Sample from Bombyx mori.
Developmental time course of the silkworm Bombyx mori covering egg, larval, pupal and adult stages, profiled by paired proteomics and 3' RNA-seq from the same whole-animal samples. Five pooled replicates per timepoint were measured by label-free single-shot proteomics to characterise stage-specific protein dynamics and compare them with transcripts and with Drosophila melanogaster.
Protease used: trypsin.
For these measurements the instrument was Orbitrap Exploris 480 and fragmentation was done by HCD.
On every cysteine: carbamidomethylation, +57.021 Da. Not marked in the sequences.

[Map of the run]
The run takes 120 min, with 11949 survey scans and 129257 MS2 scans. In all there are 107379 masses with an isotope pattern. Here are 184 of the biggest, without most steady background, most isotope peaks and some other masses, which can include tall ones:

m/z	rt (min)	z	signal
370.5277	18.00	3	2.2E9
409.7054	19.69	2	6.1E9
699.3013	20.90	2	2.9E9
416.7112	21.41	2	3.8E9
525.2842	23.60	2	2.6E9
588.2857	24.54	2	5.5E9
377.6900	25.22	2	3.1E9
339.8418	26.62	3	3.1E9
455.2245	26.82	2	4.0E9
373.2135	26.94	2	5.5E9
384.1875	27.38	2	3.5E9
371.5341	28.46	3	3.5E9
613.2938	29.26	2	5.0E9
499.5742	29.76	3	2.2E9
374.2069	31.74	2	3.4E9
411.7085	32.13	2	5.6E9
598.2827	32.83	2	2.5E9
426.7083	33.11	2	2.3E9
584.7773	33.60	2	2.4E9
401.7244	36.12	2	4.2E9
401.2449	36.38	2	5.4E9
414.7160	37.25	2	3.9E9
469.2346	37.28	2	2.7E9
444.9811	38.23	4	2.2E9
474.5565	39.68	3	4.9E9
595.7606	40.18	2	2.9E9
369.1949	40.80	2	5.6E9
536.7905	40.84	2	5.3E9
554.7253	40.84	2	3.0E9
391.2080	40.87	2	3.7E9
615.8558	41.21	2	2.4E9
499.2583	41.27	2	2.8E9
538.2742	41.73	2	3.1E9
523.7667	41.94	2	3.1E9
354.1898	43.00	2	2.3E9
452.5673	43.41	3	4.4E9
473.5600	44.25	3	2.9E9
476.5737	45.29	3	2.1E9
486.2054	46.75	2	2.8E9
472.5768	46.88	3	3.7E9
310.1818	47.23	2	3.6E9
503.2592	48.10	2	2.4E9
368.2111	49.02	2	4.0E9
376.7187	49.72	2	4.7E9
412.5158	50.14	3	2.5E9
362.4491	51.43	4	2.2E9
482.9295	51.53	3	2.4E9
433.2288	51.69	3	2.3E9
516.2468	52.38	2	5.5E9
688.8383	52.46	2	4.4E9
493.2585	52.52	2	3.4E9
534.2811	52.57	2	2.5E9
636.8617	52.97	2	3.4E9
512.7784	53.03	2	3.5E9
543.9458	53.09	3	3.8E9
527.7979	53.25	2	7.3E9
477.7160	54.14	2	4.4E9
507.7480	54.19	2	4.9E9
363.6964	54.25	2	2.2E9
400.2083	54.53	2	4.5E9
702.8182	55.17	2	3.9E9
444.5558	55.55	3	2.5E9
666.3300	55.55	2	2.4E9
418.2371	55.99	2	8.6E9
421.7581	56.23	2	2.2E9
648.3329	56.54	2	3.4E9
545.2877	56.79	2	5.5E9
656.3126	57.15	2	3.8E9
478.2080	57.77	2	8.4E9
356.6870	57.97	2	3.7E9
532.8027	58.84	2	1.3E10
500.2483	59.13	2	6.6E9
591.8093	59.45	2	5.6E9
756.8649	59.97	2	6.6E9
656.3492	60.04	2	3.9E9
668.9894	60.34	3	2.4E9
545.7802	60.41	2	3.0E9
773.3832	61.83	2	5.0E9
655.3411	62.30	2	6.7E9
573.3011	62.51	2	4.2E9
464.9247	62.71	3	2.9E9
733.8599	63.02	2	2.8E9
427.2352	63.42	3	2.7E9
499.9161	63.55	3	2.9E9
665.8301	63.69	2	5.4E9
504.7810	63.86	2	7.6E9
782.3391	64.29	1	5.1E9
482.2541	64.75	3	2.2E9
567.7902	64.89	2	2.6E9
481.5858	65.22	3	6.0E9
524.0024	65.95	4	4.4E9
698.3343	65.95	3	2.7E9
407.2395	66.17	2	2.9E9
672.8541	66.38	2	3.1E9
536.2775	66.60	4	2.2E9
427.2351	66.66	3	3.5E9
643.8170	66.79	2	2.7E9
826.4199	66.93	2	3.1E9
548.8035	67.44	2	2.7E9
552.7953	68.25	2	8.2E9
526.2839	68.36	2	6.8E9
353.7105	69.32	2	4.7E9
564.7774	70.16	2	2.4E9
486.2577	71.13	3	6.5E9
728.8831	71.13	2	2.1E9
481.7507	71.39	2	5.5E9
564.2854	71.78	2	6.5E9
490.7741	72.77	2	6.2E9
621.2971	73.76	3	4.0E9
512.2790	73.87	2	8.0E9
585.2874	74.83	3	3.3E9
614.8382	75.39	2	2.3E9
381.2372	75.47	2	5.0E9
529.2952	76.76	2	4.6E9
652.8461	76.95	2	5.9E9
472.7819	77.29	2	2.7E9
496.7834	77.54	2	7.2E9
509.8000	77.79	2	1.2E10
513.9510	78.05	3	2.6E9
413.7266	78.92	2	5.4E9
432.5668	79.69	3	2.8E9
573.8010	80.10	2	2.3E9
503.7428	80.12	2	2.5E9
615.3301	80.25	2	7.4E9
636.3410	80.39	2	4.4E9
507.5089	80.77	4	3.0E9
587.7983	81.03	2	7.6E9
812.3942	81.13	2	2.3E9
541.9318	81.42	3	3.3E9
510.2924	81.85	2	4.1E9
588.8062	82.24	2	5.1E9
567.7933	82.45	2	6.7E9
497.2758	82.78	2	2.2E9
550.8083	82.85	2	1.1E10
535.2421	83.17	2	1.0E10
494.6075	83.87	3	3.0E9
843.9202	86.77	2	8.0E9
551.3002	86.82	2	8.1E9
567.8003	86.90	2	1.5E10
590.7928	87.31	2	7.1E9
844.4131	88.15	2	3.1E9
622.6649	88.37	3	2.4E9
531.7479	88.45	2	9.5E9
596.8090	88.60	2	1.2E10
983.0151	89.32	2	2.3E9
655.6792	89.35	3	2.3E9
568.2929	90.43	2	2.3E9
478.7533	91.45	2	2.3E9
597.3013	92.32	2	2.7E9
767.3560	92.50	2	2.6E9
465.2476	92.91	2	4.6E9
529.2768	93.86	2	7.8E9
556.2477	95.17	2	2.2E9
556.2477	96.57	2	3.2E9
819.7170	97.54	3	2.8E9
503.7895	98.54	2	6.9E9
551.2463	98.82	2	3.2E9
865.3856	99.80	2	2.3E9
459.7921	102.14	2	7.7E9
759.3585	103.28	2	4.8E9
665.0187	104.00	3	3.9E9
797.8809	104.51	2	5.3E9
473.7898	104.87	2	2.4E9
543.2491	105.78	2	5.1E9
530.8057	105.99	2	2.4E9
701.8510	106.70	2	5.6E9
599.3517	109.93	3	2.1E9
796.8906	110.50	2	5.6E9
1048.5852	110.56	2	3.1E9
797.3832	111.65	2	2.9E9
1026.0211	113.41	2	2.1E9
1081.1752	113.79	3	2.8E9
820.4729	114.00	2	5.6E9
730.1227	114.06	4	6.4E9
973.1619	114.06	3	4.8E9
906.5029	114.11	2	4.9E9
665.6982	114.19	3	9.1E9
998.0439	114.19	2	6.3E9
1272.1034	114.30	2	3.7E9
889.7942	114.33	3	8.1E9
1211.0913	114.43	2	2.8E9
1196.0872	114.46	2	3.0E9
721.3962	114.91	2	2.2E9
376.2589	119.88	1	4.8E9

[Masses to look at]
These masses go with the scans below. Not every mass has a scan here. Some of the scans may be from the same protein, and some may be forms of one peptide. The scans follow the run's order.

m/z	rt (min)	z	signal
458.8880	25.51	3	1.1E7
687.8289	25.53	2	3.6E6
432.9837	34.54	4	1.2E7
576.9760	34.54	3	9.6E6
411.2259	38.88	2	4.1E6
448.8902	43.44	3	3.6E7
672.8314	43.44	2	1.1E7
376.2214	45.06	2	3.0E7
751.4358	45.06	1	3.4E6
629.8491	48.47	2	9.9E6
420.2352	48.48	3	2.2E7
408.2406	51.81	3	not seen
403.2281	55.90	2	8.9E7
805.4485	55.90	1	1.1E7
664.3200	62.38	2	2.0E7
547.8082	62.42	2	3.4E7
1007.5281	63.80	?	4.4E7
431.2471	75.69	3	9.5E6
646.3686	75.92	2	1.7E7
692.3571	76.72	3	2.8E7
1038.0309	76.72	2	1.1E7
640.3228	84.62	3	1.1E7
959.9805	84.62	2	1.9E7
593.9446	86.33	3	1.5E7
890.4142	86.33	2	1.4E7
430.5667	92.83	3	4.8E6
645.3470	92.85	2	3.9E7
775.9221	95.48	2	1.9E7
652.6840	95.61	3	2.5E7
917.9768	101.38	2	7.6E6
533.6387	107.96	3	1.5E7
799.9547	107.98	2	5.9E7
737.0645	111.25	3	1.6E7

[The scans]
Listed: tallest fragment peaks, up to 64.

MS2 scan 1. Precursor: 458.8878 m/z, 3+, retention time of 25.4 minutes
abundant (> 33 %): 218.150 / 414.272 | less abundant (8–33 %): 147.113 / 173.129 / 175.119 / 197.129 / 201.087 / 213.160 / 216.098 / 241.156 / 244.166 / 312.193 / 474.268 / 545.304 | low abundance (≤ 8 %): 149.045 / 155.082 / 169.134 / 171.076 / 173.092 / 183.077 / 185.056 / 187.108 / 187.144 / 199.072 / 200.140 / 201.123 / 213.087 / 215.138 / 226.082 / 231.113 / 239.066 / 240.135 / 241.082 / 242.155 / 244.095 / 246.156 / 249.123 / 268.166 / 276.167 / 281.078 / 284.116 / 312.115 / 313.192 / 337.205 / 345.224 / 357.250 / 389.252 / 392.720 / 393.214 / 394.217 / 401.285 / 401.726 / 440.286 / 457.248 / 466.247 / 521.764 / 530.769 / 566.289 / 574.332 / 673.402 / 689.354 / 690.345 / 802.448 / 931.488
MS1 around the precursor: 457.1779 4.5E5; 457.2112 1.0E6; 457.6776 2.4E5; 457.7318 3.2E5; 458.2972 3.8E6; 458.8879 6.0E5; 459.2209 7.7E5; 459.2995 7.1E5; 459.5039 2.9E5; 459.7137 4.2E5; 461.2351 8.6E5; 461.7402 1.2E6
Proposed peptides:
* NEAEEEKAEVAR	0.99
From: T-complex protein 1 subunit beta (Q2F6C2)
Assignments:
* 175.119 = y1
* 216.098 = a2
* 226.082 = b2-H2O
* 244.095 = b2
* 246.156 = y2
* 337.205 = y6²⁺
* 345.224 = y3
* 392.720 = y7-H2O²⁺
* 393.214 = y7-NH3²⁺
* 401.726 = y7²⁺
* 457.248 = y4-NH3
* 466.247 = y8²⁺
* 474.268 = y4
* 521.764 = y9-H2O²⁺
* 530.769 = y9²⁺
* 545.304 = y5
* 566.289 = y10²⁺
* 673.402 = y6
* 802.448 = y7
* 931.488 = y8

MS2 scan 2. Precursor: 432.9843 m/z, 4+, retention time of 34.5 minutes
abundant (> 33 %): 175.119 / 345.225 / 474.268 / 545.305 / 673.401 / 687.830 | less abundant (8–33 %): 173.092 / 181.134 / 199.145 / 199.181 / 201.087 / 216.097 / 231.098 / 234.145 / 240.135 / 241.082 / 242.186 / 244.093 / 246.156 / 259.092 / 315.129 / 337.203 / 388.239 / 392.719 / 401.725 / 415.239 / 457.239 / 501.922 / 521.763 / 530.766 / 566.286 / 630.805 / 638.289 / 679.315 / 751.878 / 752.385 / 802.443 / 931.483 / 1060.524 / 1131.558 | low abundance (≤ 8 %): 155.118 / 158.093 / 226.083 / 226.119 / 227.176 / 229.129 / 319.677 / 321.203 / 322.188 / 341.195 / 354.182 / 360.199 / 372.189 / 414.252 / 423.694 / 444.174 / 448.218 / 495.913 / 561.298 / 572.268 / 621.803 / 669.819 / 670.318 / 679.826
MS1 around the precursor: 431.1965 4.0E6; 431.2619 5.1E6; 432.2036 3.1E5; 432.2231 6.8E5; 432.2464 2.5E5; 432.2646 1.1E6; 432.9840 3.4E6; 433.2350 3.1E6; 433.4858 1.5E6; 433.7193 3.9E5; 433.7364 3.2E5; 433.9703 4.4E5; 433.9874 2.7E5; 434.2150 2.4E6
Against scan 1, the neutral mass is about 354.27 Da heavier. The peaks in common include that scan's y5, y6, y6²⁺, y7, y7²⁺, y8, y9²⁺ and y10²⁺.
Proposed peptides:
* ILKNEAEEEKAEVAR	0.99
From: T-complex protein 1 subunit beta (Q2F6C2)
Assignments:
* 158.093 = y1-NH3
* 173.092 = internal EA-CO
* 175.119 = y1
* 199.181 = a2
* 201.087 = internal EA
* 216.097 = internal NE-CO
* 226.083 = internal NE-H2O
* 227.176 = b2
* 229.129 = y2-NH3
* 231.098 = internal EE-CO
* 241.082 = internal EE-H2O
* 242.186 = internal LK
* 244.093 = internal NE
* 246.156 = y2
* 259.092 = internal EE
* 315.129 = internal NEA
* 337.203 = y6²⁺
* 345.225 = y3
* 354.182 = y9³⁺
* 372.189 = internal KNE
* 392.719 = y7-H2O²⁺
* 401.725 = y7²⁺
* 444.174 = internal NEAE
* 457.239 = y4-NH3
* 474.268 = y4
* 521.763 = y9-H2O²⁺
* 530.766 = y9²⁺
* 545.305 = y5
* 566.286 = y10²⁺
* 621.803 = y11-H2O²⁺
* 630.805 = y11²⁺
* 673.401 = y6
* 679.315 = y12-NH3²⁺
* 687.830 = y12²⁺
* 751.878 = y13²⁺
* 752.385 = y13²⁺ iso1
* 802.443 = y7
* 931.483 = y8
* 1060.524 = y9
* 1131.558 = y10

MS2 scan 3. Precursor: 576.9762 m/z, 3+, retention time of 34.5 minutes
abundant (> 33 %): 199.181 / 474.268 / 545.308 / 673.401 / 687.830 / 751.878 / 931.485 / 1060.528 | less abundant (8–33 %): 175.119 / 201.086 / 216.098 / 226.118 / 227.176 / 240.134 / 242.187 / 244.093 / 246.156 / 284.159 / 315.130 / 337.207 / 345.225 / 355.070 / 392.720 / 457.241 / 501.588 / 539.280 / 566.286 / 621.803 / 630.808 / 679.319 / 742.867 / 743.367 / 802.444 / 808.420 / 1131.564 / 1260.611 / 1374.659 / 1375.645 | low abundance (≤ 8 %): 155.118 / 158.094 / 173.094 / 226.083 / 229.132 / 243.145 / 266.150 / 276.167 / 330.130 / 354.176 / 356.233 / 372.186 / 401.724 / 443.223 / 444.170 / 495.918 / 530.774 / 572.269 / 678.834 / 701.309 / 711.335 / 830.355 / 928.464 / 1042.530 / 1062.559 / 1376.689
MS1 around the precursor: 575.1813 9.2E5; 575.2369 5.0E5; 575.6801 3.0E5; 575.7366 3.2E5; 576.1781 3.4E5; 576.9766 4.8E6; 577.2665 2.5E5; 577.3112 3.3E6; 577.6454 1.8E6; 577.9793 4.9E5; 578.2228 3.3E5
The same neutral mass as scan 2, at another charge and at about the same time. The peaks in common include that scan's y7²⁺, y8, y9, y10, y10²⁺, y11²⁺, y12²⁺ and y13²⁺.
Proposed peptides:
* ILKNEAEEEKAEVAR	0.99
From: T-complex protein 1 subunit beta (Q2F6C2)
Assignments:
* 158.094 = y1-NH3
* 173.094 = internal EA-CO
* 175.119 = y1
* 199.181 = a2
* 201.086 = internal EA
* 216.098 = internal NE-CO
* 226.083 = internal NE-H2O
* 227.176 = b2
* 229.132 = y2-NH3
* 242.187 = internal LK
* 243.145 = internal KN
* 244.093 = internal NE
* 246.156 = y2
* 315.130 = internal NEA
* 330.130 = internal EAE
* 337.207 = y6²⁺
* 345.225 = y3
* 354.176 = internal KNE-H2O
* 356.233 = internal LKN
* 372.186 = internal KNE
* 392.720 = y7-H2O²⁺
* 401.724 = y7²⁺
* 443.223 = internal KNEA
* 457.241 = y4-NH3
* 474.268 = y4
* 501.588 = y13³⁺
* 539.280 = y14³⁺
* 545.308 = y5
* 566.286 = y10²⁺
* 621.803 = y11-H2O²⁺
* 630.808 = y11²⁺
* 673.401 = y6
* 679.319 = y12-NH3²⁺
* 687.830 = y12²⁺
* 742.867 = y13-H2O²⁺
* 743.367 = y13-NH3²⁺
* 751.878 = y13²⁺
* 802.444 = y7
* 808.420 = y14²⁺
* 931.485 = y8
* 1060.528 = y9
* 1131.564 = y10
* 1260.611 = y11
* 1374.659 = y12

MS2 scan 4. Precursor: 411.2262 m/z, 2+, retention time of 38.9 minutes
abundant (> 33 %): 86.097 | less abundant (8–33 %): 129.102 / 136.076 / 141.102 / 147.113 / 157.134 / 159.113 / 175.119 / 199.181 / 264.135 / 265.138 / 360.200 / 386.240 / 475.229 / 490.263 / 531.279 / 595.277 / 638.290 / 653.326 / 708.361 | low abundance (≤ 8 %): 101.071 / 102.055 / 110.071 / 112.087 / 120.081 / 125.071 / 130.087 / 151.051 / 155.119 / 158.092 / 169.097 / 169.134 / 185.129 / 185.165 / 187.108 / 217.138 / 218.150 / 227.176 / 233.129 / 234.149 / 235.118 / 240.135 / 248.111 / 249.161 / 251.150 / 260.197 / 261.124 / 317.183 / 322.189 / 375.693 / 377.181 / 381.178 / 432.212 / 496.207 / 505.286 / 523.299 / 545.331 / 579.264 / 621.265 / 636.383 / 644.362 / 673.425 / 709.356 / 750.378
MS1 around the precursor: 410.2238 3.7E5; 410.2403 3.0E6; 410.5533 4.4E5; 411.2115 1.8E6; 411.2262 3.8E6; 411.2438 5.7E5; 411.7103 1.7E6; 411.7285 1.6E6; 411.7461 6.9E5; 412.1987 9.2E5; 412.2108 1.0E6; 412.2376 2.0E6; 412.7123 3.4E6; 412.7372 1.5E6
Proposed peptides:
* ILVDM(+15.99)SK	0.99
From: T-complex protein 1 subunit beta (Q2F6C2)
Assignments:
* 86.097 = imm. L/I
* 129.102 = y1-H2O
* 130.087 = y1-NH3
* 147.113 = y1
* 199.181 = a2
* 227.176 = b2
* 317.183 = y3-CH4SO
* 381.178 = y3
* 432.212 = y4-CH4SO
* 496.207 = y4
* 531.279 = y5-CH4SO
* 595.277 = y5
* 644.362 = y6-CH4SO
* 708.361 = y6
Probable second peptide in the scan: APYLSDR (2+, m/z 411.21): b2 169.097, y1 175.119, y3 377.181, y4 490.263, y5 653.326, y6 750.378

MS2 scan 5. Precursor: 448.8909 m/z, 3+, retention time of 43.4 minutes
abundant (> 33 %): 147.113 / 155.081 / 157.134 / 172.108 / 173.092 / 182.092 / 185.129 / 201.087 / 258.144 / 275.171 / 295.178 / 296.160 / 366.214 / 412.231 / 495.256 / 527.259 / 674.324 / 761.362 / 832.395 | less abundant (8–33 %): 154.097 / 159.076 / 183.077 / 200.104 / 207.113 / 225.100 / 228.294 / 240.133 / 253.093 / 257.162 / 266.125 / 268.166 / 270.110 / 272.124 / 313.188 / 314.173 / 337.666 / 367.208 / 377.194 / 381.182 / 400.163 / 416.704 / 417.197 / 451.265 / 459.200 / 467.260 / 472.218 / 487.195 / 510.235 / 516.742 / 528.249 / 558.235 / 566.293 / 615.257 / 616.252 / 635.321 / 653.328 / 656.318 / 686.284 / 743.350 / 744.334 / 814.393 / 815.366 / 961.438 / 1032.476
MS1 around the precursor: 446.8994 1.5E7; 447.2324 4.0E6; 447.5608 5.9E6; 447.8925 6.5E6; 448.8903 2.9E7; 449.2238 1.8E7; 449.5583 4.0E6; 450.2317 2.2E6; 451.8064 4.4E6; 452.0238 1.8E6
Proposed peptides:
* QALAEASFDHQK	0.99
From: T-complex protein 1 subunit beta (Q2F6C2)
Assignments:
* 147.113 = y1
* 157.134 = internal AL-CO
* 159.076 = internal AS
* 172.108 = a2
* 173.092 = internal AE-CO
* 182.092 = b2-H2O
* 183.077 = b2-NH3
* 185.129 = internal AL
* 200.104 = b2
* 201.087 = internal AE
* 225.100 = internal DH-CO
* 253.093 = internal DH
* 257.162 = y2-H2O
* 258.144 = y2-NH3
* 266.125 = internal HQ
* 272.124 = internal AEA
* 275.171 = y2
* 295.178 = b3-H2O
* 296.160 = b3-NH3
* 313.188 = b3
* 314.173 = internal LAE
* 337.666 = y5²⁺
* 366.214 = b4-H2O
* 381.182 = y6²⁺
* 400.163 = internal FDH
* 412.231 = y3
* 416.704 = y7²⁺
* 472.218 = y8-H2O²⁺
* 487.195 = internal SFDH
* 495.256 = b5-H2O
* 510.235 = y4-NH3
* 516.742 = y9²⁺
* 527.259 = y4
* 566.293 = b6-H2O
* 653.328 = b7-H2O
* 656.318 = y5-H2O
* 674.324 = y5
* 743.350 = y6-H2O
* 744.334 = y6-NH3
* 761.362 = y6
* 814.393 = y7-H2O
* 815.366 = y7-NH3
* 832.395 = y7
* 961.438 = y8
* 1032.476 = y9

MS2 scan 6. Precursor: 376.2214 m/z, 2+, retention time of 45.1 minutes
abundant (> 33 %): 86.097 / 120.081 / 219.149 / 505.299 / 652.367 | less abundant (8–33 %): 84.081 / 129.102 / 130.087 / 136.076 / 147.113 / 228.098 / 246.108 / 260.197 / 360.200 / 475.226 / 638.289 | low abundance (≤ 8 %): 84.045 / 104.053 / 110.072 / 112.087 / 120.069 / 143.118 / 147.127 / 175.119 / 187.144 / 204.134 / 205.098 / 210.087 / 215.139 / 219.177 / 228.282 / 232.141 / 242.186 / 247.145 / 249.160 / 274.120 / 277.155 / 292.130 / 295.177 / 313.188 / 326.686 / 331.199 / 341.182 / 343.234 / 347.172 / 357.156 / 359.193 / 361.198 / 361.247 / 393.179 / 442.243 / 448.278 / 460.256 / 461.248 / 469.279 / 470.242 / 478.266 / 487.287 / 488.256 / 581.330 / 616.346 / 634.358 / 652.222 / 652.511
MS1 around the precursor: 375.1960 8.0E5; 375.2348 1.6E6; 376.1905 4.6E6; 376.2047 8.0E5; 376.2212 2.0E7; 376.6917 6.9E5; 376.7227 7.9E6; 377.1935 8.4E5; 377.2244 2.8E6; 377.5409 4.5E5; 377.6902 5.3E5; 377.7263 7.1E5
Proposed peptides:
* VFGSTIK	0.99
From: T-complex protein 1 subunit beta (Q2F6C2)
Assignments:
* 84.081 = imm. K-NH3
* 86.097 = imm. L/I
* 120.081 = imm. F
* 129.102 = y1-H2O
* 130.087 = y1-NH3
* 147.113 = y1
* 187.144 = internal TI-CO
* 205.098 = internal FG
* 215.139 = internal TI
* 219.149 = a2
* 228.098 = internal GST-H2O
* 242.186 = y2-H2O
* 246.108 = internal GST
* 247.145 = b2
* 260.197 = y2
* 274.120 = internal FGS-H2O
* 292.130 = internal FGS
* 326.686 = y6²⁺
* 343.234 = y3-H2O
* 359.193 = internal GSTI
* 361.247 = y3
* 393.179 = internal FGST
* 448.278 = y4
* 487.287 = y5-H2O
* 505.299 = y5
* 634.358 = y6-H2O
* 652.367 = y6

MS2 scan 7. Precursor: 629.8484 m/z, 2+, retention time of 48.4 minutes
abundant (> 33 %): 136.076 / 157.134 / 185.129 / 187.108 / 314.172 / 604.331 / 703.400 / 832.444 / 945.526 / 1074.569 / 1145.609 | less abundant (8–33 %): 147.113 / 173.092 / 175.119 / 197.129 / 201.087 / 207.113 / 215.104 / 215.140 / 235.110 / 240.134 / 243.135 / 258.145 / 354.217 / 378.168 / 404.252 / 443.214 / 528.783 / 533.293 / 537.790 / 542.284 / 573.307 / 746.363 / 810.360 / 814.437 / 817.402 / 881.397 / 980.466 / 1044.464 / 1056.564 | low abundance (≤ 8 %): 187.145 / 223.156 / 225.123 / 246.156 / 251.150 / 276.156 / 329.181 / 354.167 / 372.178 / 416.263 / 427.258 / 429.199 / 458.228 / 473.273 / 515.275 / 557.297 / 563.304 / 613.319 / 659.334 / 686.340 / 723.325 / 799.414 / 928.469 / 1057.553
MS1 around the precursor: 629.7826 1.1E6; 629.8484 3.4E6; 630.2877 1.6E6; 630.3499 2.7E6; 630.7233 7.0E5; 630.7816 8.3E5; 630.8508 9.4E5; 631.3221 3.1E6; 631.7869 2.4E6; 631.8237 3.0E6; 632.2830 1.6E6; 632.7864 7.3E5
Proposed peptides:
* IAELEVAEKEK	0.99
From: T-complex protein 1 subunit beta (Q2F6C2)
Assignments:
* 147.113 = y1
* 157.134 = a2
* 173.092 = internal AE-CO
* 185.129 = b2
* 201.087 = internal AE
* 215.140 = internal EL-CO
* 225.123 = internal EL-H2O
* 243.135 = internal EL
* 258.145 = y2-H2O
* 276.156 = y2
* 314.172 = b3
* 329.181 = internal AEK
* 354.167 = internal ELE-H2O
* 372.178 = internal ELE
* 404.252 = y3
* 427.258 = b4
* 429.199 = internal EVAE
* 443.214 = internal AELE
* 458.228 = internal AEKE
* 528.783 = y9-H2O²⁺
* 533.293 = y4
* 537.790 = y9²⁺
* 573.307 = y10²⁺
* 604.331 = y5
* 703.400 = y6
* 814.437 = y7-H2O
* 832.444 = y7
* 945.526 = y8
* 1056.564 = y9-H2O
* 1057.553 = y9-NH3
* 1074.569 = y9
* 1145.609 = y10

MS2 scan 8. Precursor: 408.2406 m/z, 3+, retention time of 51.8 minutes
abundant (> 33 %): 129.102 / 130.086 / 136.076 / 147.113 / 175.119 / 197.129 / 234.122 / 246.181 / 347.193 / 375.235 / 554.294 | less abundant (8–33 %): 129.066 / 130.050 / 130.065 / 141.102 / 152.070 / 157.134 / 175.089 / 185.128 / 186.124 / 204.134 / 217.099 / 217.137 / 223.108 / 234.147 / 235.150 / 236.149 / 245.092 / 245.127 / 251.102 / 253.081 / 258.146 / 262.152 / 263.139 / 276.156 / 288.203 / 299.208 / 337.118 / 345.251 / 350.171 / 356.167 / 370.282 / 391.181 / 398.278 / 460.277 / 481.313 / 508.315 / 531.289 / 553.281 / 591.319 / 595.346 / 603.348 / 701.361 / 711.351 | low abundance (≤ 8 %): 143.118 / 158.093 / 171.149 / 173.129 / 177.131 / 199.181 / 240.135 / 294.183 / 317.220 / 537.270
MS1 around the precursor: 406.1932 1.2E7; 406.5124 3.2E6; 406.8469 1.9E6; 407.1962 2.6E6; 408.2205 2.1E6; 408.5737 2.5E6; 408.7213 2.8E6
Proposed peptides:
* KLGVTESYVVK	0.99
From: T-complex protein 1 subunit beta (Q2F6C2)
Assignments:
* 129.102 = y1-H2O
* 130.086 = y1-NH3
* 136.076 = imm. Y
* 141.102 = b3-H2O²⁺
* 147.113 = y1
* 173.129 = y3²⁺
* 240.135 = internal GVT-H2O
* 246.181 = y2
* 258.146 = internal GVT
* 299.208 = b3
* 345.251 = y3
* 350.171 = internal SYV
* 370.282 = a4
* 398.278 = b4
* 481.313 = b5-H2O
* 508.315 = y4
* 595.346 = y5

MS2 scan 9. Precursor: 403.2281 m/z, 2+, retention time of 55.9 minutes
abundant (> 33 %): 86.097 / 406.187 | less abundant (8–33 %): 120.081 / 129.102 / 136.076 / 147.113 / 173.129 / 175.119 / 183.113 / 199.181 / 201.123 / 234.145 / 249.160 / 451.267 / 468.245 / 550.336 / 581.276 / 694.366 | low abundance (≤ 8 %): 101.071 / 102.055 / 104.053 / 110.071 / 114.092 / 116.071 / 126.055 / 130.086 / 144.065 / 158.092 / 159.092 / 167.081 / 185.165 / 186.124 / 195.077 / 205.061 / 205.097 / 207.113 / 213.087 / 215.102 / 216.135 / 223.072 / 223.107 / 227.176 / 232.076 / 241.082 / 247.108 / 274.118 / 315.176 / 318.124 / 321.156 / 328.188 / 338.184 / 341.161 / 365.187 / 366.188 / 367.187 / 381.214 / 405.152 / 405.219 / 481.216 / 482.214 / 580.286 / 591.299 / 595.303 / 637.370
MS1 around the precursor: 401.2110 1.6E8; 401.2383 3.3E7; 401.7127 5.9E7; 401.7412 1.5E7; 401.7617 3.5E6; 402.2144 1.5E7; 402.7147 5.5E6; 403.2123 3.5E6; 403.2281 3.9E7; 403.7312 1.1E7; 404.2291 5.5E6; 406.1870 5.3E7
Against scan 4, the neutral mass is about 16.00 Da lighter. The peaks in common include that scan's b2 and y1. Moved by the same mass: scan 4's y3 to 365.187.
Proposed peptides:
* ILVDMSK	0.85
From: T-complex protein 1 subunit beta (Q2F6C2)
Assignments:
* 86.097 = imm. L/I
* 104.053 = imm. M
* 129.102 = y1-H2O
* 130.086 = y1-NH3
* 147.113 = y1
* 199.181 = a2
* 216.135 = y2-H2O
* 227.176 = b2
* 234.145 = y2
* 328.188 = internal LVD
* 365.187 = y3

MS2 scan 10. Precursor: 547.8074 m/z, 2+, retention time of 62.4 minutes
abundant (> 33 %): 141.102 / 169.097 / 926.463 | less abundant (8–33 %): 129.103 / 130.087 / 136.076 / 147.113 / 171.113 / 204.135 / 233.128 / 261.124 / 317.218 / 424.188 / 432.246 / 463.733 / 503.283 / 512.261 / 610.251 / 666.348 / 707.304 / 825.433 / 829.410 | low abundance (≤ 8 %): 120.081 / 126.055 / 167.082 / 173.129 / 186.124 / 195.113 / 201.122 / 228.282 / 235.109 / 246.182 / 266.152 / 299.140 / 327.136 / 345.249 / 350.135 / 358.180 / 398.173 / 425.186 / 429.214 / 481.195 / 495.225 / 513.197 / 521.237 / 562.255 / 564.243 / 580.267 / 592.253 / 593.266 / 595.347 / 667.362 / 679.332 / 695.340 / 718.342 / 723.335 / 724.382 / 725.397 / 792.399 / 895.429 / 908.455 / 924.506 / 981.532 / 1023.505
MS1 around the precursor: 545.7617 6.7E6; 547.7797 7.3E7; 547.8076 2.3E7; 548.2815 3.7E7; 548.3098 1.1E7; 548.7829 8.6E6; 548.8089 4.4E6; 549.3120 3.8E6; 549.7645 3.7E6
Compared with scan 8, this peptide measures about 128.10 Da lighter. Shared peaks include that scan's y1, y2, y3 and y5. Moved by the same mass: that scan's b3 to 171.113 (b2 here).
Proposed peptides:
* LGVTESYVVK	0.90
From: T-complex protein 1 subunit beta (Q2F6C2)
Assignments:
* 129.103 = y1-H2O
* 130.087 = y1-NH3
* 136.076 = imm. Y
* 147.113 = y1
* 171.113 = b2
* 246.182 = y2
* 345.249 = y3
* 595.347 = y5
* 724.382 = y6
* 825.433 = y7
* 924.506 = y8
* 981.532 = y9
Probable second peptide in the scan: APPYYADLGK (2+, m/z 547.78): b2 169.097, y2 204.135, b3 266.152, y3 317.218, b4 429.214, y4 432.246, y5 503.283, y6 666.348, y7 829.410, y8 926.463

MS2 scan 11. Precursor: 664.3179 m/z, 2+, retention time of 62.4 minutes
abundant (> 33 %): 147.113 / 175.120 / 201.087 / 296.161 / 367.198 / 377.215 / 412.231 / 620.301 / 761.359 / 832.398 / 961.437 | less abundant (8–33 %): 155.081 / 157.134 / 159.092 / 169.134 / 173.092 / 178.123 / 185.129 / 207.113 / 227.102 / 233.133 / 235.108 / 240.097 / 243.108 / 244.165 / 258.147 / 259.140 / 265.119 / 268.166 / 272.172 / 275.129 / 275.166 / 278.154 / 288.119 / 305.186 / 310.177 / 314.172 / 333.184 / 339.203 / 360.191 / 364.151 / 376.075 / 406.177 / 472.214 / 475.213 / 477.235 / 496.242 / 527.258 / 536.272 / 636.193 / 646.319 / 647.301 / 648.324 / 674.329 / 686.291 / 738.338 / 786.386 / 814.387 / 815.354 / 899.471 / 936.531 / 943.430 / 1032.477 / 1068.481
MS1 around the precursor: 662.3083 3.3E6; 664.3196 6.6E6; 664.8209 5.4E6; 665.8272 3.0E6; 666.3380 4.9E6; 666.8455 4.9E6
Compared with scan 5, the neutral mass is about 17.03 Da lighter. Shared peaks include that scan's y1, y3, y4, y5, y6, y7, y8 and y9. Moved by the same mass: scan 5's b3 to 296.161.
Proposed peptides:
* (-17.03)-QALAEASFDHQK	0.99
From: T-complex protein 1 subunit beta (Q2F6C2)
Assignments:
* 147.113 = y1
* 155.081 = a2
* 157.134 = internal AL-CO
* 173.092 = internal AE-CO
* 185.129 = internal AL
* 201.087 = internal AE
* 207.113 = internal SF-CO
* 235.108 = internal SF
* 258.147 = y2-NH3
* 268.166 = a3
* 278.154 = b3-H2O
* 288.119 = internal EAS
* 296.161 = b3
* 314.172 = internal LAE
* 339.203 = a4
* 367.198 = b4
* 412.231 = y3
* 472.214 = y8-H2O²⁺
* 496.242 = b5
* 527.258 = y4
* 674.329 = y5
* 761.359 = y6
* 814.387 = y7-H2O
* 832.398 = y7
* 943.430 = y8-H2O
* 961.437 = y8
* 1032.477 = y9

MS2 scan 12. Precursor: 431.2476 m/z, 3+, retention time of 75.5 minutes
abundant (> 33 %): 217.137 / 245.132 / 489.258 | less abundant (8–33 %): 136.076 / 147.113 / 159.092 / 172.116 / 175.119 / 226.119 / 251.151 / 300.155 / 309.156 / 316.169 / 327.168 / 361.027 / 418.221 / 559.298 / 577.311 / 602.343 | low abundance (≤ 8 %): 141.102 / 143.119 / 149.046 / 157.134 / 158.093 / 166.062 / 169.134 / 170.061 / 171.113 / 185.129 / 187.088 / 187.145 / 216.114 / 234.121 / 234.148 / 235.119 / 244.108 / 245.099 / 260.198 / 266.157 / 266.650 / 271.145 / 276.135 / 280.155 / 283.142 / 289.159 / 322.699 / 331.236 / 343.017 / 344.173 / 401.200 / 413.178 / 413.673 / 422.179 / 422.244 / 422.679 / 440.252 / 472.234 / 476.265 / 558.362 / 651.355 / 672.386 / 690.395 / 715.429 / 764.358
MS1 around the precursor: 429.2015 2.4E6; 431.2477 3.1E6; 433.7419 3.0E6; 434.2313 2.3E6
Proposed peptides:
* LHPQTIIAGWR	0.99
From: T-complex protein 1 subunit beta (Q2F6C2)
Assignments:
* 157.134 = internal IA-CO
* 158.093 = y1-NH3
* 159.092 = imm. W
* 175.119 = y1
* 185.129 = internal IA
* 216.114 = internal GW-CO
* 226.119 = internal PQ
* 235.119 = internal HP
* 244.108 = internal GW
* 245.132 = y4²⁺
* 251.151 = b2
* 280.155 = b5-H2O²⁺
* 289.159 = b5²⁺
* 309.156 = internal PQT-H2O
* 327.168 = internal PQT
* 344.173 = y2-NH3
* 418.221 = y3
* 440.252 = internal PQTI
* 472.234 = y4-NH3
* 476.265 = b4
* 489.258 = y4
* 559.298 = b5-H2O
* 577.311 = b5
* 602.343 = y5
* 672.386 = b6-H2O
* 690.395 = b6
* 715.429 = y6

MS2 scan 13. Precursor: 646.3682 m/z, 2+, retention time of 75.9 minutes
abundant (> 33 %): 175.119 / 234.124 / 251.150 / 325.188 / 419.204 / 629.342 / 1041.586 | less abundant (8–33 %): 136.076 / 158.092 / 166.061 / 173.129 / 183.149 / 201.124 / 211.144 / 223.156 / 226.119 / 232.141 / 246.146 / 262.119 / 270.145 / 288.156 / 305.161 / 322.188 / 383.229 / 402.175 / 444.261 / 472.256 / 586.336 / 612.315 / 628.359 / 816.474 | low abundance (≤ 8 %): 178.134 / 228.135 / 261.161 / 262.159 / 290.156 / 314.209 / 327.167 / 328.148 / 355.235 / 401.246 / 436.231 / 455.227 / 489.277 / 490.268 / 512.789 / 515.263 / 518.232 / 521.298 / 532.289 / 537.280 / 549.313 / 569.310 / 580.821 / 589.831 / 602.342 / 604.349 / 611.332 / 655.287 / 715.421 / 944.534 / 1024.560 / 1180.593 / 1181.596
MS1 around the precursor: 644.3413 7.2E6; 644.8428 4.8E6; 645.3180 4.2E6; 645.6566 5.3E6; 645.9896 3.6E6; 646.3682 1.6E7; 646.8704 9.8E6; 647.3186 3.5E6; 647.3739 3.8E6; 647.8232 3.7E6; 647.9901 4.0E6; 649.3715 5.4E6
Same neutral mass as scan 12, at another charge and at about the same time. The peaks in common include scan 12's b2, y1, y5 and y6.
Proposed peptides:
* LHPQTIIAGWR	0.99
From: T-complex protein 1 subunit beta (Q2F6C2)
Assignments:
* 158.092 = y1-NH3
* 175.119 = y1
* 223.156 = a2
* 251.150 = b2
* 327.167 = internal PQT
* 355.235 = internal IIAG
* 521.298 = y9²⁺
* 580.821 = y10-H2O²⁺
* 589.831 = y10²⁺
* 602.342 = y5
* 715.421 = y6
* 816.474 = y7
* 944.534 = y8
* 1024.560 = y9-NH3
* 1041.586 = y9

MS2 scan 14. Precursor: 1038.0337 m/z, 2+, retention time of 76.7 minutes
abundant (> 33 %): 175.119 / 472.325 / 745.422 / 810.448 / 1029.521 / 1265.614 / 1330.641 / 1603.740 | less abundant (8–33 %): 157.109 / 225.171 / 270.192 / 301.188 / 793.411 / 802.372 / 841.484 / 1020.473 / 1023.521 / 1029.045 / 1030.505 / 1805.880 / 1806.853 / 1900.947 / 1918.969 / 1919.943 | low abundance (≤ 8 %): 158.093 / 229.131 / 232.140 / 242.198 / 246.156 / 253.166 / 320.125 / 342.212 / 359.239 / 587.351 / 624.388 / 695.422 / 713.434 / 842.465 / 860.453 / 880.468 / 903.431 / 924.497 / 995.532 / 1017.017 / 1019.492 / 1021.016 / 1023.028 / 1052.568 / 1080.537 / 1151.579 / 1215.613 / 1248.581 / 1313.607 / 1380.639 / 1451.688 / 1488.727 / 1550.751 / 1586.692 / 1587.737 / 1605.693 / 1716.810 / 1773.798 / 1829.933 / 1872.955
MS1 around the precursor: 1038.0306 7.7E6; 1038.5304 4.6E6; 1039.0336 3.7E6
Proposed peptides:
* RLPSAVADNAGYDSADLIAR	0.99
From: T-complex protein 1 subunit beta (Q2F6C2)
Assignments:
* 157.109 = y1-H2O
* 158.093 = y1-NH3
* 175.119 = y1
* 229.131 = y2-NH3
* 242.198 = a2
* 246.156 = y2
* 253.166 = b2-NH3
* 270.192 = b2
* 342.212 = y3-NH3
* 359.239 = y3
* 472.325 = y4
* 587.351 = y5
* 624.388 = b6
* 695.422 = b7
* 745.422 = y7
* 793.411 = b8-NH3
* 802.372 = b16²⁺
* 810.448 = b8
* 860.453 = y8
* 903.431 = y18²⁺
* 924.497 = b9
* 995.532 = b10
* 1023.521 = y9
* 1029.045 = parent-H2O²⁺
* 1029.521 = parent-NH3²⁺
* 1052.568 = b11
* 1080.537 = y10
* 1151.579 = y11
* 1215.613 = b12
* 1248.581 = y12-NH3
* 1265.614 = y12
* 1313.607 = b13-NH3
* 1330.641 = b13
* 1380.639 = y13
* 1451.688 = y14
* 1488.727 = b15
* 1550.751 = y15
* 1586.692 = b16-NH3
* 1603.740 = b16
* 1716.810 = b17
* 1805.880 = y18
* 1829.933 = b18
* 1872.955 = a19
* 1900.947 = b19
* 1918.969 = y19

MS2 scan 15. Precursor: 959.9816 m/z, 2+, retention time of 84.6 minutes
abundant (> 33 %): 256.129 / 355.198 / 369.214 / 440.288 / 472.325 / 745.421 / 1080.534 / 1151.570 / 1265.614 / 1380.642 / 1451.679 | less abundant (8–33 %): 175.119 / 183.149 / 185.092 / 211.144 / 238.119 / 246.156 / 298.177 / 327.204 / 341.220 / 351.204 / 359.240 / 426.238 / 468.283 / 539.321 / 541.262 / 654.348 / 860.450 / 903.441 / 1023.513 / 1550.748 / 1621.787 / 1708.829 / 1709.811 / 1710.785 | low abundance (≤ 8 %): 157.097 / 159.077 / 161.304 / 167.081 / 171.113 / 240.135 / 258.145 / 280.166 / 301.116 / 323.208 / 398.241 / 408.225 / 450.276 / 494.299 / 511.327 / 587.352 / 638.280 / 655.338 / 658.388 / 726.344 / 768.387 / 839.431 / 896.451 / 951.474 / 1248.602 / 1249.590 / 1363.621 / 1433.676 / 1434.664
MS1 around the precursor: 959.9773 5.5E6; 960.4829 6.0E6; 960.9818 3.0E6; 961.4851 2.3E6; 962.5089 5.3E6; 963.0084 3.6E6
Compared with scan 14, this peptide measures about 156.10 Da lighter. The peaks in common include that scan's y9, y10, y11, y12, y13, y14, y15 and y18²⁺. Shifted by that mass: that scan's b6 to 468.283 (b5 here), b7 to 539.321 (b6 here), b8 to 654.348 (b7 here), b9 to 768.387 (b8 here), b10 to 839.431 (b9 here).
Proposed peptides:
* LPSAVADNAGYDSADLIAR	0.99
From: T-complex protein 1 subunit beta (Q2F6C2)
Assignments:
* 157.097 = internal PS-CO
* 159.077 = internal SA
* 167.081 = internal PS-H2O
* 171.113 = internal AV
* 175.119 = y1
* 183.149 = a2
* 185.092 = internal PS
* 211.144 = b2
* 238.119 = internal PSA-H2O
* 240.135 = internal SAV-H2O
* 246.156 = y2
* 256.129 = internal PSA
* 258.145 = internal SAV
* 280.166 = b3-H2O
* 298.177 = b3
* 301.116 = internal ADN
* 341.220 = a4
* 351.204 = b4-H2O
* 355.198 = internal PSAV
* 359.240 = y3
* 369.214 = b4
* 426.238 = internal PSAVA
* 440.288 = a5
* 450.276 = b5-H2O
* 468.283 = b5
* 472.325 = y4
* 511.327 = a6
* 539.321 = b6
* 541.262 = internal PSAVAD
* 587.352 = y5
* 654.348 = b7
* 658.388 = y6
* 726.344 = y14²⁺
* 745.421 = y7
* 768.387 = b8
* 839.431 = b9
* 860.450 = y8
* 896.451 = b10
* 903.441 = y18²⁺
* 951.474 = parent-NH3²⁺
* 1023.513 = y9
* 1080.534 = y10
* 1151.570 = y11
* 1265.614 = y12
* 1363.621 = y13-NH3
* 1380.642 = y13
* 1433.676 = y14-H2O
* 1434.664 = y14-NH3
* 1451.679 = y14
* 1550.748 = y15
* 1621.787 = y16
* 1708.829 = y17

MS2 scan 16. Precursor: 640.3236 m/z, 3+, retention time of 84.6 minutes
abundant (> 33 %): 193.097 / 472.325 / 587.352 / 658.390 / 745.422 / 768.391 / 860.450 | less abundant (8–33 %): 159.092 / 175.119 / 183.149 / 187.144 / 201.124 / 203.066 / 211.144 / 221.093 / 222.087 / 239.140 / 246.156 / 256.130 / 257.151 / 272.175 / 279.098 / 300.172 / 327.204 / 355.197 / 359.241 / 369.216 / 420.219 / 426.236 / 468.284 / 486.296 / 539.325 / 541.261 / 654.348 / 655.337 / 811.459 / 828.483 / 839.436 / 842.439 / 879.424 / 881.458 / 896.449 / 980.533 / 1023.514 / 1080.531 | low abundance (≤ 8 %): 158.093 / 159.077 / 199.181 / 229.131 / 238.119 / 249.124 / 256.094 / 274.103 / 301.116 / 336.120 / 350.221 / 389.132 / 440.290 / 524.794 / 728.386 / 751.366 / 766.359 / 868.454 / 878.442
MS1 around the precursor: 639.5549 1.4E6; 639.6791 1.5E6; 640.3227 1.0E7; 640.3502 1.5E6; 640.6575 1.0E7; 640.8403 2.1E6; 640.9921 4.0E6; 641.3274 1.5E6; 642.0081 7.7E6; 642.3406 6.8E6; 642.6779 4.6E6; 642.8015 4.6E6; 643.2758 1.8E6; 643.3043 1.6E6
The same neutral mass as scan 15, at another charge and at about the same time. Shared peaks include that scan's y3, y4, y5, y6, y7, y8, y9 and y10.
Proposed peptides:
* LPSAVADNAGYDSADLIAR	0.99
From: T-complex protein 1 subunit beta (Q2F6C2)
Assignments:
* 158.093 = y1-NH3
* 159.077 = internal SA
* 175.119 = y1
* 183.149 = a2
* 193.097 = internal GY-CO
* 203.066 = internal DS
* 211.144 = b2
* 221.093 = internal GY
* 229.131 = y2-NH3
* 238.119 = internal PSA-H2O
* 246.156 = y2
* 256.094 = internal DSA-H2O
* 256.130 = internal PSA
* 274.103 = internal DSA
* 279.098 = internal YD
* 301.116 = internal ADN
* 336.120 = internal GYD
* 355.197 = internal PSAV
* 359.241 = y3
* 369.216 = b4
* 389.132 = internal DSAD
* 426.236 = internal PSAVA
* 440.290 = a5
* 468.284 = b5
* 472.325 = y4
* 539.325 = b6
* 541.261 = internal PSAVAD
* 587.352 = y5
* 654.348 = b7
* 658.390 = y6
* 745.422 = y7
* 751.366 = b8-NH3
* 768.391 = b8
* 839.436 = b9
* 842.439 = y8-H2O
* 860.450 = y8
* 868.454 = a10
* 878.442 = b10-H2O
* 879.424 = b10-NH3
* 896.449 = b10
* 1023.514 = y9
* 1080.531 = y10

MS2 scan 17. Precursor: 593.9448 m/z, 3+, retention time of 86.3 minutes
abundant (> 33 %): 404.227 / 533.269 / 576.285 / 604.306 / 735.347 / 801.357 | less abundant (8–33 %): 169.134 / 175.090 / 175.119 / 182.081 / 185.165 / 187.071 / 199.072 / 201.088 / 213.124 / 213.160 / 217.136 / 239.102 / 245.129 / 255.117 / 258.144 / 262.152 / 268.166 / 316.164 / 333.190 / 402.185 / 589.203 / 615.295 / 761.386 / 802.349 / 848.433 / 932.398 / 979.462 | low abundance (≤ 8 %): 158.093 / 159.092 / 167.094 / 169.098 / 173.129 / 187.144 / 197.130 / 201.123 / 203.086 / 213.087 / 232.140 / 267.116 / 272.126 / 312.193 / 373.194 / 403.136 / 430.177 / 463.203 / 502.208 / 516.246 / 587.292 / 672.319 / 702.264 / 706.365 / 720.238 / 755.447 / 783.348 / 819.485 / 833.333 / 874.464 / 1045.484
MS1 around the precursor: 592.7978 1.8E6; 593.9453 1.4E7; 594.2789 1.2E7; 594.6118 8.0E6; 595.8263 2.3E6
Proposed peptides:
* VICGGGAGEMLMAEAASR	0.99
From: T-complex protein 1 subunit beta (Q2F6C2)
Assignments:
* 158.093 = y1-NH3
* 175.090 = internal MA-CO
* 175.119 = y1
* 185.165 = a2
* 187.071 = internal GE
* 201.088 = internal AE
* 203.086 = internal MA
* 213.160 = b2
* 262.152 = y2
* 272.126 = internal AEA
* 316.164 = y3-NH3
* 333.190 = y3
* 373.194 = b3
* 404.227 = y4
* 516.246 = y5-NH3
* 533.269 = y5
* 604.306 = y6
* 615.295 = b7
* 672.319 = b8
* 735.347 = y7
* 783.348 = b9-H2O
* 801.357 = b9
* 848.433 = y8
* 932.398 = b10
* 1045.484 = b11

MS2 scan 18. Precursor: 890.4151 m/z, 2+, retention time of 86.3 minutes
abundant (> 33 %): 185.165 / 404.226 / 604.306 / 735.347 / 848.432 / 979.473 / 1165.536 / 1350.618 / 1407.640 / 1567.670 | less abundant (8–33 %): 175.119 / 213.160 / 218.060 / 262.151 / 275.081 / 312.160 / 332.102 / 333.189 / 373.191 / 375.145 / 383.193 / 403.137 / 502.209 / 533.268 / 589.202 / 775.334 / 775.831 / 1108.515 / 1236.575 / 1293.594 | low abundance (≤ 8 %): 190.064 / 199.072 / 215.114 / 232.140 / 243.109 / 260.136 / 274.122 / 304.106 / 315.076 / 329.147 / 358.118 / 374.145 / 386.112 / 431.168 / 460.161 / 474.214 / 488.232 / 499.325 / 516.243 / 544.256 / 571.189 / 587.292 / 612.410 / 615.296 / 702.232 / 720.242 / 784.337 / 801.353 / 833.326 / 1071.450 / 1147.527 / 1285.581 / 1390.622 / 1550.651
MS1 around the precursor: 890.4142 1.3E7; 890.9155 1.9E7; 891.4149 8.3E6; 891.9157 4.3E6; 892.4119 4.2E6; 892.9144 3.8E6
Same neutral mass as scan 17, at another charge and at about the same time. The peaks in common include scan 17's y1, y2, y3, y4, y5, y6, y7 and y8.
Proposed peptides:
* VICGGGAGEMLMAEAASR	0.99
From: T-complex protein 1 subunit beta (Q2F6C2)
Assignments:
* 175.119 = y1
* 185.165 = a2
* 190.064 = internal CG-CO
* 213.160 = b2
* 218.060 = internal CG
* 243.109 = internal GGGA
* 262.151 = y2
* 274.122 = internal IC
* 275.081 = internal CGG
* 332.102 = internal CGGG
* 333.189 = y3
* 373.191 = b3
* 404.226 = y4
* 516.243 = y5-NH3
* 533.268 = y5
* 544.256 = b6
* 604.306 = y6
* 615.296 = b7
* 735.347 = y7
* 775.334 = y16-H2O²⁺
* 775.831 = y16-NH3²⁺
* 784.337 = y16²⁺
* 801.353 = b9
* 848.432 = y8
* 979.473 = y9
* 1108.515 = y10
* 1147.527 = y11-H2O
* 1165.536 = y11
* 1236.575 = y12
* 1293.594 = y13
* 1350.618 = y14
* 1390.622 = y15-NH3
* 1407.640 = y15
* 1550.651 = y16-NH3
* 1567.670 = y16

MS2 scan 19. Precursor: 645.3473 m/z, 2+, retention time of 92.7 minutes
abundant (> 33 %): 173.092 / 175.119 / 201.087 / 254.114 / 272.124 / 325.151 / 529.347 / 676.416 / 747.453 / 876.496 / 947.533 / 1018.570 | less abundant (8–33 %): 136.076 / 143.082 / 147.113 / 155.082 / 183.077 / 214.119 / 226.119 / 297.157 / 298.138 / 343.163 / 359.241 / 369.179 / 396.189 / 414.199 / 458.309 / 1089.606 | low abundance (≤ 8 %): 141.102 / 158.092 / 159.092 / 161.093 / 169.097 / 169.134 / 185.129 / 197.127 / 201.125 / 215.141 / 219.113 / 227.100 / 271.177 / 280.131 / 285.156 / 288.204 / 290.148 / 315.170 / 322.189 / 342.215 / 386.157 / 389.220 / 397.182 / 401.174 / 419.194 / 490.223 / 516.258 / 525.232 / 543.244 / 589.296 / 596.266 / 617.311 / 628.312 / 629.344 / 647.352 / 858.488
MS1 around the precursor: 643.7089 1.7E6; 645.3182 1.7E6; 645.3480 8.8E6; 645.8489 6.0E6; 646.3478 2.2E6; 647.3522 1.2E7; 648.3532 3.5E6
Proposed peptides:
* EAAAAEAFAVALR	0.99
From: T-complex protein 1 subunit beta (Q2F6C2)
Assignments:
* 143.082 = internal AA
* 158.092 = y1-NH3
* 173.092 = a2
* 175.119 = y1
* 183.077 = b2-H2O
* 185.129 = internal AL
* 201.087 = b2
* 214.119 = internal AAA
* 219.113 = internal AF
* 254.114 = b3-H2O
* 271.177 = y2-NH3
* 272.124 = b3
* 285.156 = internal AAAA
* 288.204 = y2
* 290.148 = internal AFA
* 325.151 = b4-H2O
* 342.215 = y3-NH3
* 343.163 = b4
* 359.241 = y3
* 389.220 = internal AFAV
* 396.189 = b5-H2O
* 414.199 = b5
* 419.194 = internal AEAF
* 458.309 = y4
* 525.232 = b6-H2O
* 529.347 = y5
* 543.244 = b6
* 596.266 = b7-H2O
* 676.416 = y6
* 747.453 = y7
* 858.488 = y8-H2O
* 876.496 = y8
* 947.533 = y9
* 1018.570 = y10
* 1089.606 = y11

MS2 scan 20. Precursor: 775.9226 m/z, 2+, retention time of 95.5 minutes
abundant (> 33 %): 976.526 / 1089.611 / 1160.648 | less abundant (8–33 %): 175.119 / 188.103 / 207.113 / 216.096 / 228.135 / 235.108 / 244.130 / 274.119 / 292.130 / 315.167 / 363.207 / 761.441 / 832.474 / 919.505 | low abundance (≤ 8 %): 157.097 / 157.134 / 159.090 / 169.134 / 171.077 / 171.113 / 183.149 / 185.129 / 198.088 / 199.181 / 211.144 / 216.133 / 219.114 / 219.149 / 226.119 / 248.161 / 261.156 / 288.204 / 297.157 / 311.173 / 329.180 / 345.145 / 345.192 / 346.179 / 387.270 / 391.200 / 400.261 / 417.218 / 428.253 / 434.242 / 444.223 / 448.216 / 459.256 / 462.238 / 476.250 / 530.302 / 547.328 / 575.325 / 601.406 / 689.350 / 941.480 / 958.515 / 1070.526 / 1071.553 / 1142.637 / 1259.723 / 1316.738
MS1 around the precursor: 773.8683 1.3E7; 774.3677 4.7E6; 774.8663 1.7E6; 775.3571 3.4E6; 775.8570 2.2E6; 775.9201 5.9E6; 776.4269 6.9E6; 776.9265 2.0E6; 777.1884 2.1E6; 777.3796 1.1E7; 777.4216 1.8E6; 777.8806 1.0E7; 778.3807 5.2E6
Proposed peptides:
* FSGVALGSACTIVIR	0.99
From: T-complex protein 1 subunit beta (Q2F6C2)
Assignments:
* 157.097 = internal GV
* 157.134 = internal AL-CO
* 171.113 = internal VA
* 175.119 = y1
* 185.129 = internal AL
* 207.113 = a2
* 226.119 = internal SGV-H2O
* 228.135 = internal GVA
* 235.108 = b2
* 244.130 = internal SGV
* 274.119 = b3-H2O
* 288.204 = y2
* 292.130 = b3
* 315.167 = internal SGVA
* 329.180 = internal ALGS
* 363.207 = a4
* 387.270 = y3
* 391.200 = b4
* 434.242 = a5
* 444.223 = b5-H2O
* 462.238 = b5
* 547.328 = a6
* 575.325 = b6
* 601.406 = y5
* 761.441 = y6
* 832.474 = y7
* 919.505 = y8
* 958.515 = y9-H2O
* 976.526 = y9
* 1089.611 = y10
* 1142.637 = y11-H2O
* 1160.648 = y11
* 1259.723 = y12
* 1316.738 = y13

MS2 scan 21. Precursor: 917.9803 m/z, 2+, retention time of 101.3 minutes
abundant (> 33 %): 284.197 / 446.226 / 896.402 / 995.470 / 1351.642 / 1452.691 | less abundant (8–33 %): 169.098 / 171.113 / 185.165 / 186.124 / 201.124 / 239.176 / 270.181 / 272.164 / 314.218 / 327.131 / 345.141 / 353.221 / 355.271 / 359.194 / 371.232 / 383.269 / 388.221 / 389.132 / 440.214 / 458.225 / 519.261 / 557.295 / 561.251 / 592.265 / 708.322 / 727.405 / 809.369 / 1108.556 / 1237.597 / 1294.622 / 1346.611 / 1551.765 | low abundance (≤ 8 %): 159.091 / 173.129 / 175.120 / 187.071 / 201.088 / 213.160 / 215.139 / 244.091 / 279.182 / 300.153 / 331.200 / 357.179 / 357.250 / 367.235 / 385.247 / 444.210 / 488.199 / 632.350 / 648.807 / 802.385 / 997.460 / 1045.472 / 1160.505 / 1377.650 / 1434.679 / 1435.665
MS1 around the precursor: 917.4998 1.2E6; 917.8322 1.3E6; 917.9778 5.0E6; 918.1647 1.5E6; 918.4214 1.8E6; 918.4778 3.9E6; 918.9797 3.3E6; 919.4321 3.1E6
Proposed peptides:
* LGLVTGGEIVSTFDSPDK	0.99
From: T-complex protein 1 subunit beta (Q2F6C2)
Assignments:
* 171.113 = b2
* 173.129 = internal VT-CO
* 185.165 = internal LV-CO
* 187.071 = internal GE
* 201.124 = internal VT
* 213.160 = internal LV
* 244.091 = internal GGE
* 270.181 = internal GLV
* 284.197 = b3
* 345.141 = internal TGGE
* 355.271 = a4
* 357.179 = internal GGEI
* 359.194 = y3
* 371.232 = internal GLVT
* 383.269 = b4
* 446.226 = y4
* 561.251 = y5
* 708.322 = y6
* 727.405 = b8
* 809.369 = y7
* 896.402 = y8
* 995.470 = y9
* 1108.556 = y10
* 1237.597 = y11
* 1294.622 = y12
* 1351.642 = y13
* 1434.679 = y14-H2O
* 1435.665 = y14-NH3
* 1452.691 = y14
* 1551.765 = y15

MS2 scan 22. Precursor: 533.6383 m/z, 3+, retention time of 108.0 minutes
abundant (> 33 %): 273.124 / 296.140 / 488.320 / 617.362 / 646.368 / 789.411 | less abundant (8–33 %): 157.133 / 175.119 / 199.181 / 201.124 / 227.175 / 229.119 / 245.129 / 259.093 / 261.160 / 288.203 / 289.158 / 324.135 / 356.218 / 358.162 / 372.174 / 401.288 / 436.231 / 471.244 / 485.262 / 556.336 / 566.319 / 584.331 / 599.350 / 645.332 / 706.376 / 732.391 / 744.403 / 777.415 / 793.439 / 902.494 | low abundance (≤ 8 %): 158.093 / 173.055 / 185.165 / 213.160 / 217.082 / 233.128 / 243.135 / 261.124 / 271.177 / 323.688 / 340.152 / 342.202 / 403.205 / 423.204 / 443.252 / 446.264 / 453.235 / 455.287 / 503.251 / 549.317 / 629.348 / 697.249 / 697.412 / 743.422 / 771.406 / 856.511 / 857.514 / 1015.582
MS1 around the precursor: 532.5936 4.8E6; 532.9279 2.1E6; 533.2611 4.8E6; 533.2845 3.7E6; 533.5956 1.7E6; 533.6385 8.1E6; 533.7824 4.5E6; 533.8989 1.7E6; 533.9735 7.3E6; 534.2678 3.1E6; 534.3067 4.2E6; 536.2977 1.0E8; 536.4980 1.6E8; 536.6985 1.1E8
Proposed peptides:
* LIEEVLIGDESLIR	0.99
From: T-complex protein 1 subunit beta (Q2F6C2)
Assignments:
* 158.093 = y1-NH3
* 173.055 = internal GD
* 175.119 = y1
* 185.165 = internal VL-CO
* 199.181 = a2
* 201.124 = internal SL
* 213.160 = internal VL
* 217.082 = internal ES
* 227.175 = b2
* 229.119 = internal EV
* 243.135 = internal IE
* 259.093 = internal EE
* 271.177 = y2-NH3
* 288.203 = y2
* 340.152 = internal EEV-H2O
* 342.202 = internal EVL
* 356.218 = b3
* 358.162 = internal EEV
* 401.288 = y3
* 443.252 = internal ESLI
* 455.287 = internal EVLI
* 471.244 = internal IEEV
* 485.262 = b4
* 488.320 = y4
* 549.317 = y10-NH3²⁺
* 556.336 = a5
* 566.319 = b5-H2O
* 584.331 = b5
* 599.350 = y5-H2O
* 617.362 = y5
* 697.412 = b6
* 732.391 = y6
* 771.406 = y7-H2O
* 789.411 = y7
* 902.494 = y8
* 1015.582 = y9

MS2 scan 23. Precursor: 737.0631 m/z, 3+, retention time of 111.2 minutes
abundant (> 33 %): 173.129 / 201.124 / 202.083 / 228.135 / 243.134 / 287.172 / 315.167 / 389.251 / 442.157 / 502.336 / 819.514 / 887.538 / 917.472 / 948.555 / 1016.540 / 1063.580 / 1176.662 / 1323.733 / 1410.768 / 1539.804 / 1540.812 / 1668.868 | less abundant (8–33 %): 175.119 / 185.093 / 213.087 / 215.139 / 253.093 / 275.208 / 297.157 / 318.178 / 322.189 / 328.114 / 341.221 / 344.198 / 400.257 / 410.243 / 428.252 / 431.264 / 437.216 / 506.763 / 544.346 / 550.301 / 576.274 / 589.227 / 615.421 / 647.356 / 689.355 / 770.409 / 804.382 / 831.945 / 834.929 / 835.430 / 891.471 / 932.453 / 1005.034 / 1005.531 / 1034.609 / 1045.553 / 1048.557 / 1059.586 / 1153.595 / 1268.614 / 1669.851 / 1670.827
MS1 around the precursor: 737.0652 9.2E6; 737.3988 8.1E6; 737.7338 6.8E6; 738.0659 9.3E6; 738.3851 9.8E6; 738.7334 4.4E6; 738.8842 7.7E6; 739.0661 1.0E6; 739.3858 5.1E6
Proposed peptides:
* ISGGLLEESFLDEGFLLNKK	0.99
From: T-complex protein 1 subunit beta (Q2F6C2)
Assignments:
* 173.129 = a2
* 201.124 = b2
* 202.083 = internal SGG
* 215.139 = internal LE-CO
* 228.135 = internal LN
* 243.134 = internal LE
* 275.208 = y2
* 287.172 = a4
* 297.157 = b4-H2O
* 315.167 = b4
* 341.221 = internal LLN
* 389.251 = y3
* 400.257 = a5
* 410.243 = b5-H2O
* 428.252 = b5
* 431.264 = internal GFLL
* 502.336 = y4
* 615.421 = y5
* 770.409 = y13²⁺
* 819.514 = y7
* 834.929 = y14²⁺
* 835.430 = y14²⁺ iso1
* 891.471 = y15²⁺
* 948.555 = y8
* 1005.034 = y18²⁺
* 1005.531 = y18²⁺ iso1
* 1048.557 = y19²⁺
* 1063.580 = y9
* 1176.662 = y10
* 1323.733 = y11
* 1410.768 = y12
* 1539.804 = y13
* 1540.812 = y13 iso1

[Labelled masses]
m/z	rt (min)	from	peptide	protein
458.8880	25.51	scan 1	NEAEEEKAEVAR	T-complex protein 1 subunit beta (Q2F6C2)
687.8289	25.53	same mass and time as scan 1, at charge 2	NEAEEEKAEVAR	T-complex protein 1 subunit beta (Q2F6C2)
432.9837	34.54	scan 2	ILKNEAEEEKAEVAR	T-complex protein 1 subunit beta (Q2F6C2)
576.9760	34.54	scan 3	ILKNEAEEEKAEVAR	T-complex protein 1 subunit beta (Q2F6C2)
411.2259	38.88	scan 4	ILVDM(+15.99)SK	T-complex protein 1 subunit beta (Q2F6C2)
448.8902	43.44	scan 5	QALAEASFDHQK	T-complex protein 1 subunit beta (Q2F6C2)
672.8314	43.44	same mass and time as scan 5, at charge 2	QALAEASFDHQK	T-complex protein 1 subunit beta (Q2F6C2)
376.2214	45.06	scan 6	VFGSTIK	T-complex protein 1 subunit beta (Q2F6C2)
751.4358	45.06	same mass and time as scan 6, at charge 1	VFGSTIK	T-complex protein 1 subunit beta (Q2F6C2)
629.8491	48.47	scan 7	IAELEVAEKEK	T-complex protein 1 subunit beta (Q2F6C2)
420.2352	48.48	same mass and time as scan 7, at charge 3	IAELEVAEKEK	T-complex protein 1 subunit beta (Q2F6C2)
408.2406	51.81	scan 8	KLGVTESYVVK	T-complex protein 1 subunit beta (Q2F6C2)
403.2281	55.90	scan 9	ILVDMSK	T-complex protein 1 subunit beta (Q2F6C2)
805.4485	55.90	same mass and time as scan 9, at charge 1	ILVDMSK	T-complex protein 1 subunit beta (Q2F6C2)
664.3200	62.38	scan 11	(-17.03)-QALAEASFDHQK	T-complex protein 1 subunit beta (Q2F6C2)
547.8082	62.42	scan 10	LGVTESYVVK	T-complex protein 1 subunit beta (Q2F6C2)
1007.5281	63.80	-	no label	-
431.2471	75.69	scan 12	LHPQTIIAGWR	T-complex protein 1 subunit beta (Q2F6C2)
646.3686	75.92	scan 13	LHPQTIIAGWR	T-complex protein 1 subunit beta (Q2F6C2)
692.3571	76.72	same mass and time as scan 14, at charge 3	RLPSAVADNAGYDSADLIAR	T-complex protein 1 subunit beta (Q2F6C2)
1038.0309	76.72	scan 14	RLPSAVADNAGYDSADLIAR	T-complex protein 1 subunit beta (Q2F6C2)
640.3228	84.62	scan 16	LPSAVADNAGYDSADLIAR	T-complex protein 1 subunit beta (Q2F6C2)
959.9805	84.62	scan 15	LPSAVADNAGYDSADLIAR	T-complex protein 1 subunit beta (Q2F6C2)
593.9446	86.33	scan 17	VICGGGAGEMLMAEAASR	T-complex protein 1 subunit beta (Q2F6C2)
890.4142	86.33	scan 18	VICGGGAGEMLMAEAASR	T-complex protein 1 subunit beta (Q2F6C2)
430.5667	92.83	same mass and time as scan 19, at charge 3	EAAAAEAFAVALR	T-complex protein 1 subunit beta (Q2F6C2)
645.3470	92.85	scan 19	EAAAAEAFAVALR	T-complex protein 1 subunit beta (Q2F6C2)
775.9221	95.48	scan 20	FSGVALGSACTIVIR	T-complex protein 1 subunit beta (Q2F6C2)
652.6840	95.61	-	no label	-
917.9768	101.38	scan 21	LGLVTGGEIVSTFDSPDK	T-complex protein 1 subunit beta (Q2F6C2)
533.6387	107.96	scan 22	LIEEVLIGDESLIR	T-complex protein 1 subunit beta (Q2F6C2)
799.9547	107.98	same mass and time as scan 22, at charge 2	LIEEVLIGDESLIR	T-complex protein 1 subunit beta (Q2F6C2)
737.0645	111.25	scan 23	ISGGLLEESFLDEGFLLNKK	T-complex protein 1 subunit beta (Q2F6C2)

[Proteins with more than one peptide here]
- Scans 1, 2, 3, 4, 5, 6, 7, 8, 9, 10, 11, 12, 13, 14, 15, 16, 17, 18, 19, 20, 21, 22 and 23: 17 peptides of T-complex protein 1 subunit beta (Q2F6C2). These scans cover residues 9-23, 82-88, 120-130, 138-149, 205-224, 252-258, 265-275, 324-341, 349-377, 407-424, 433-465 and 491-501 of its 536 residues.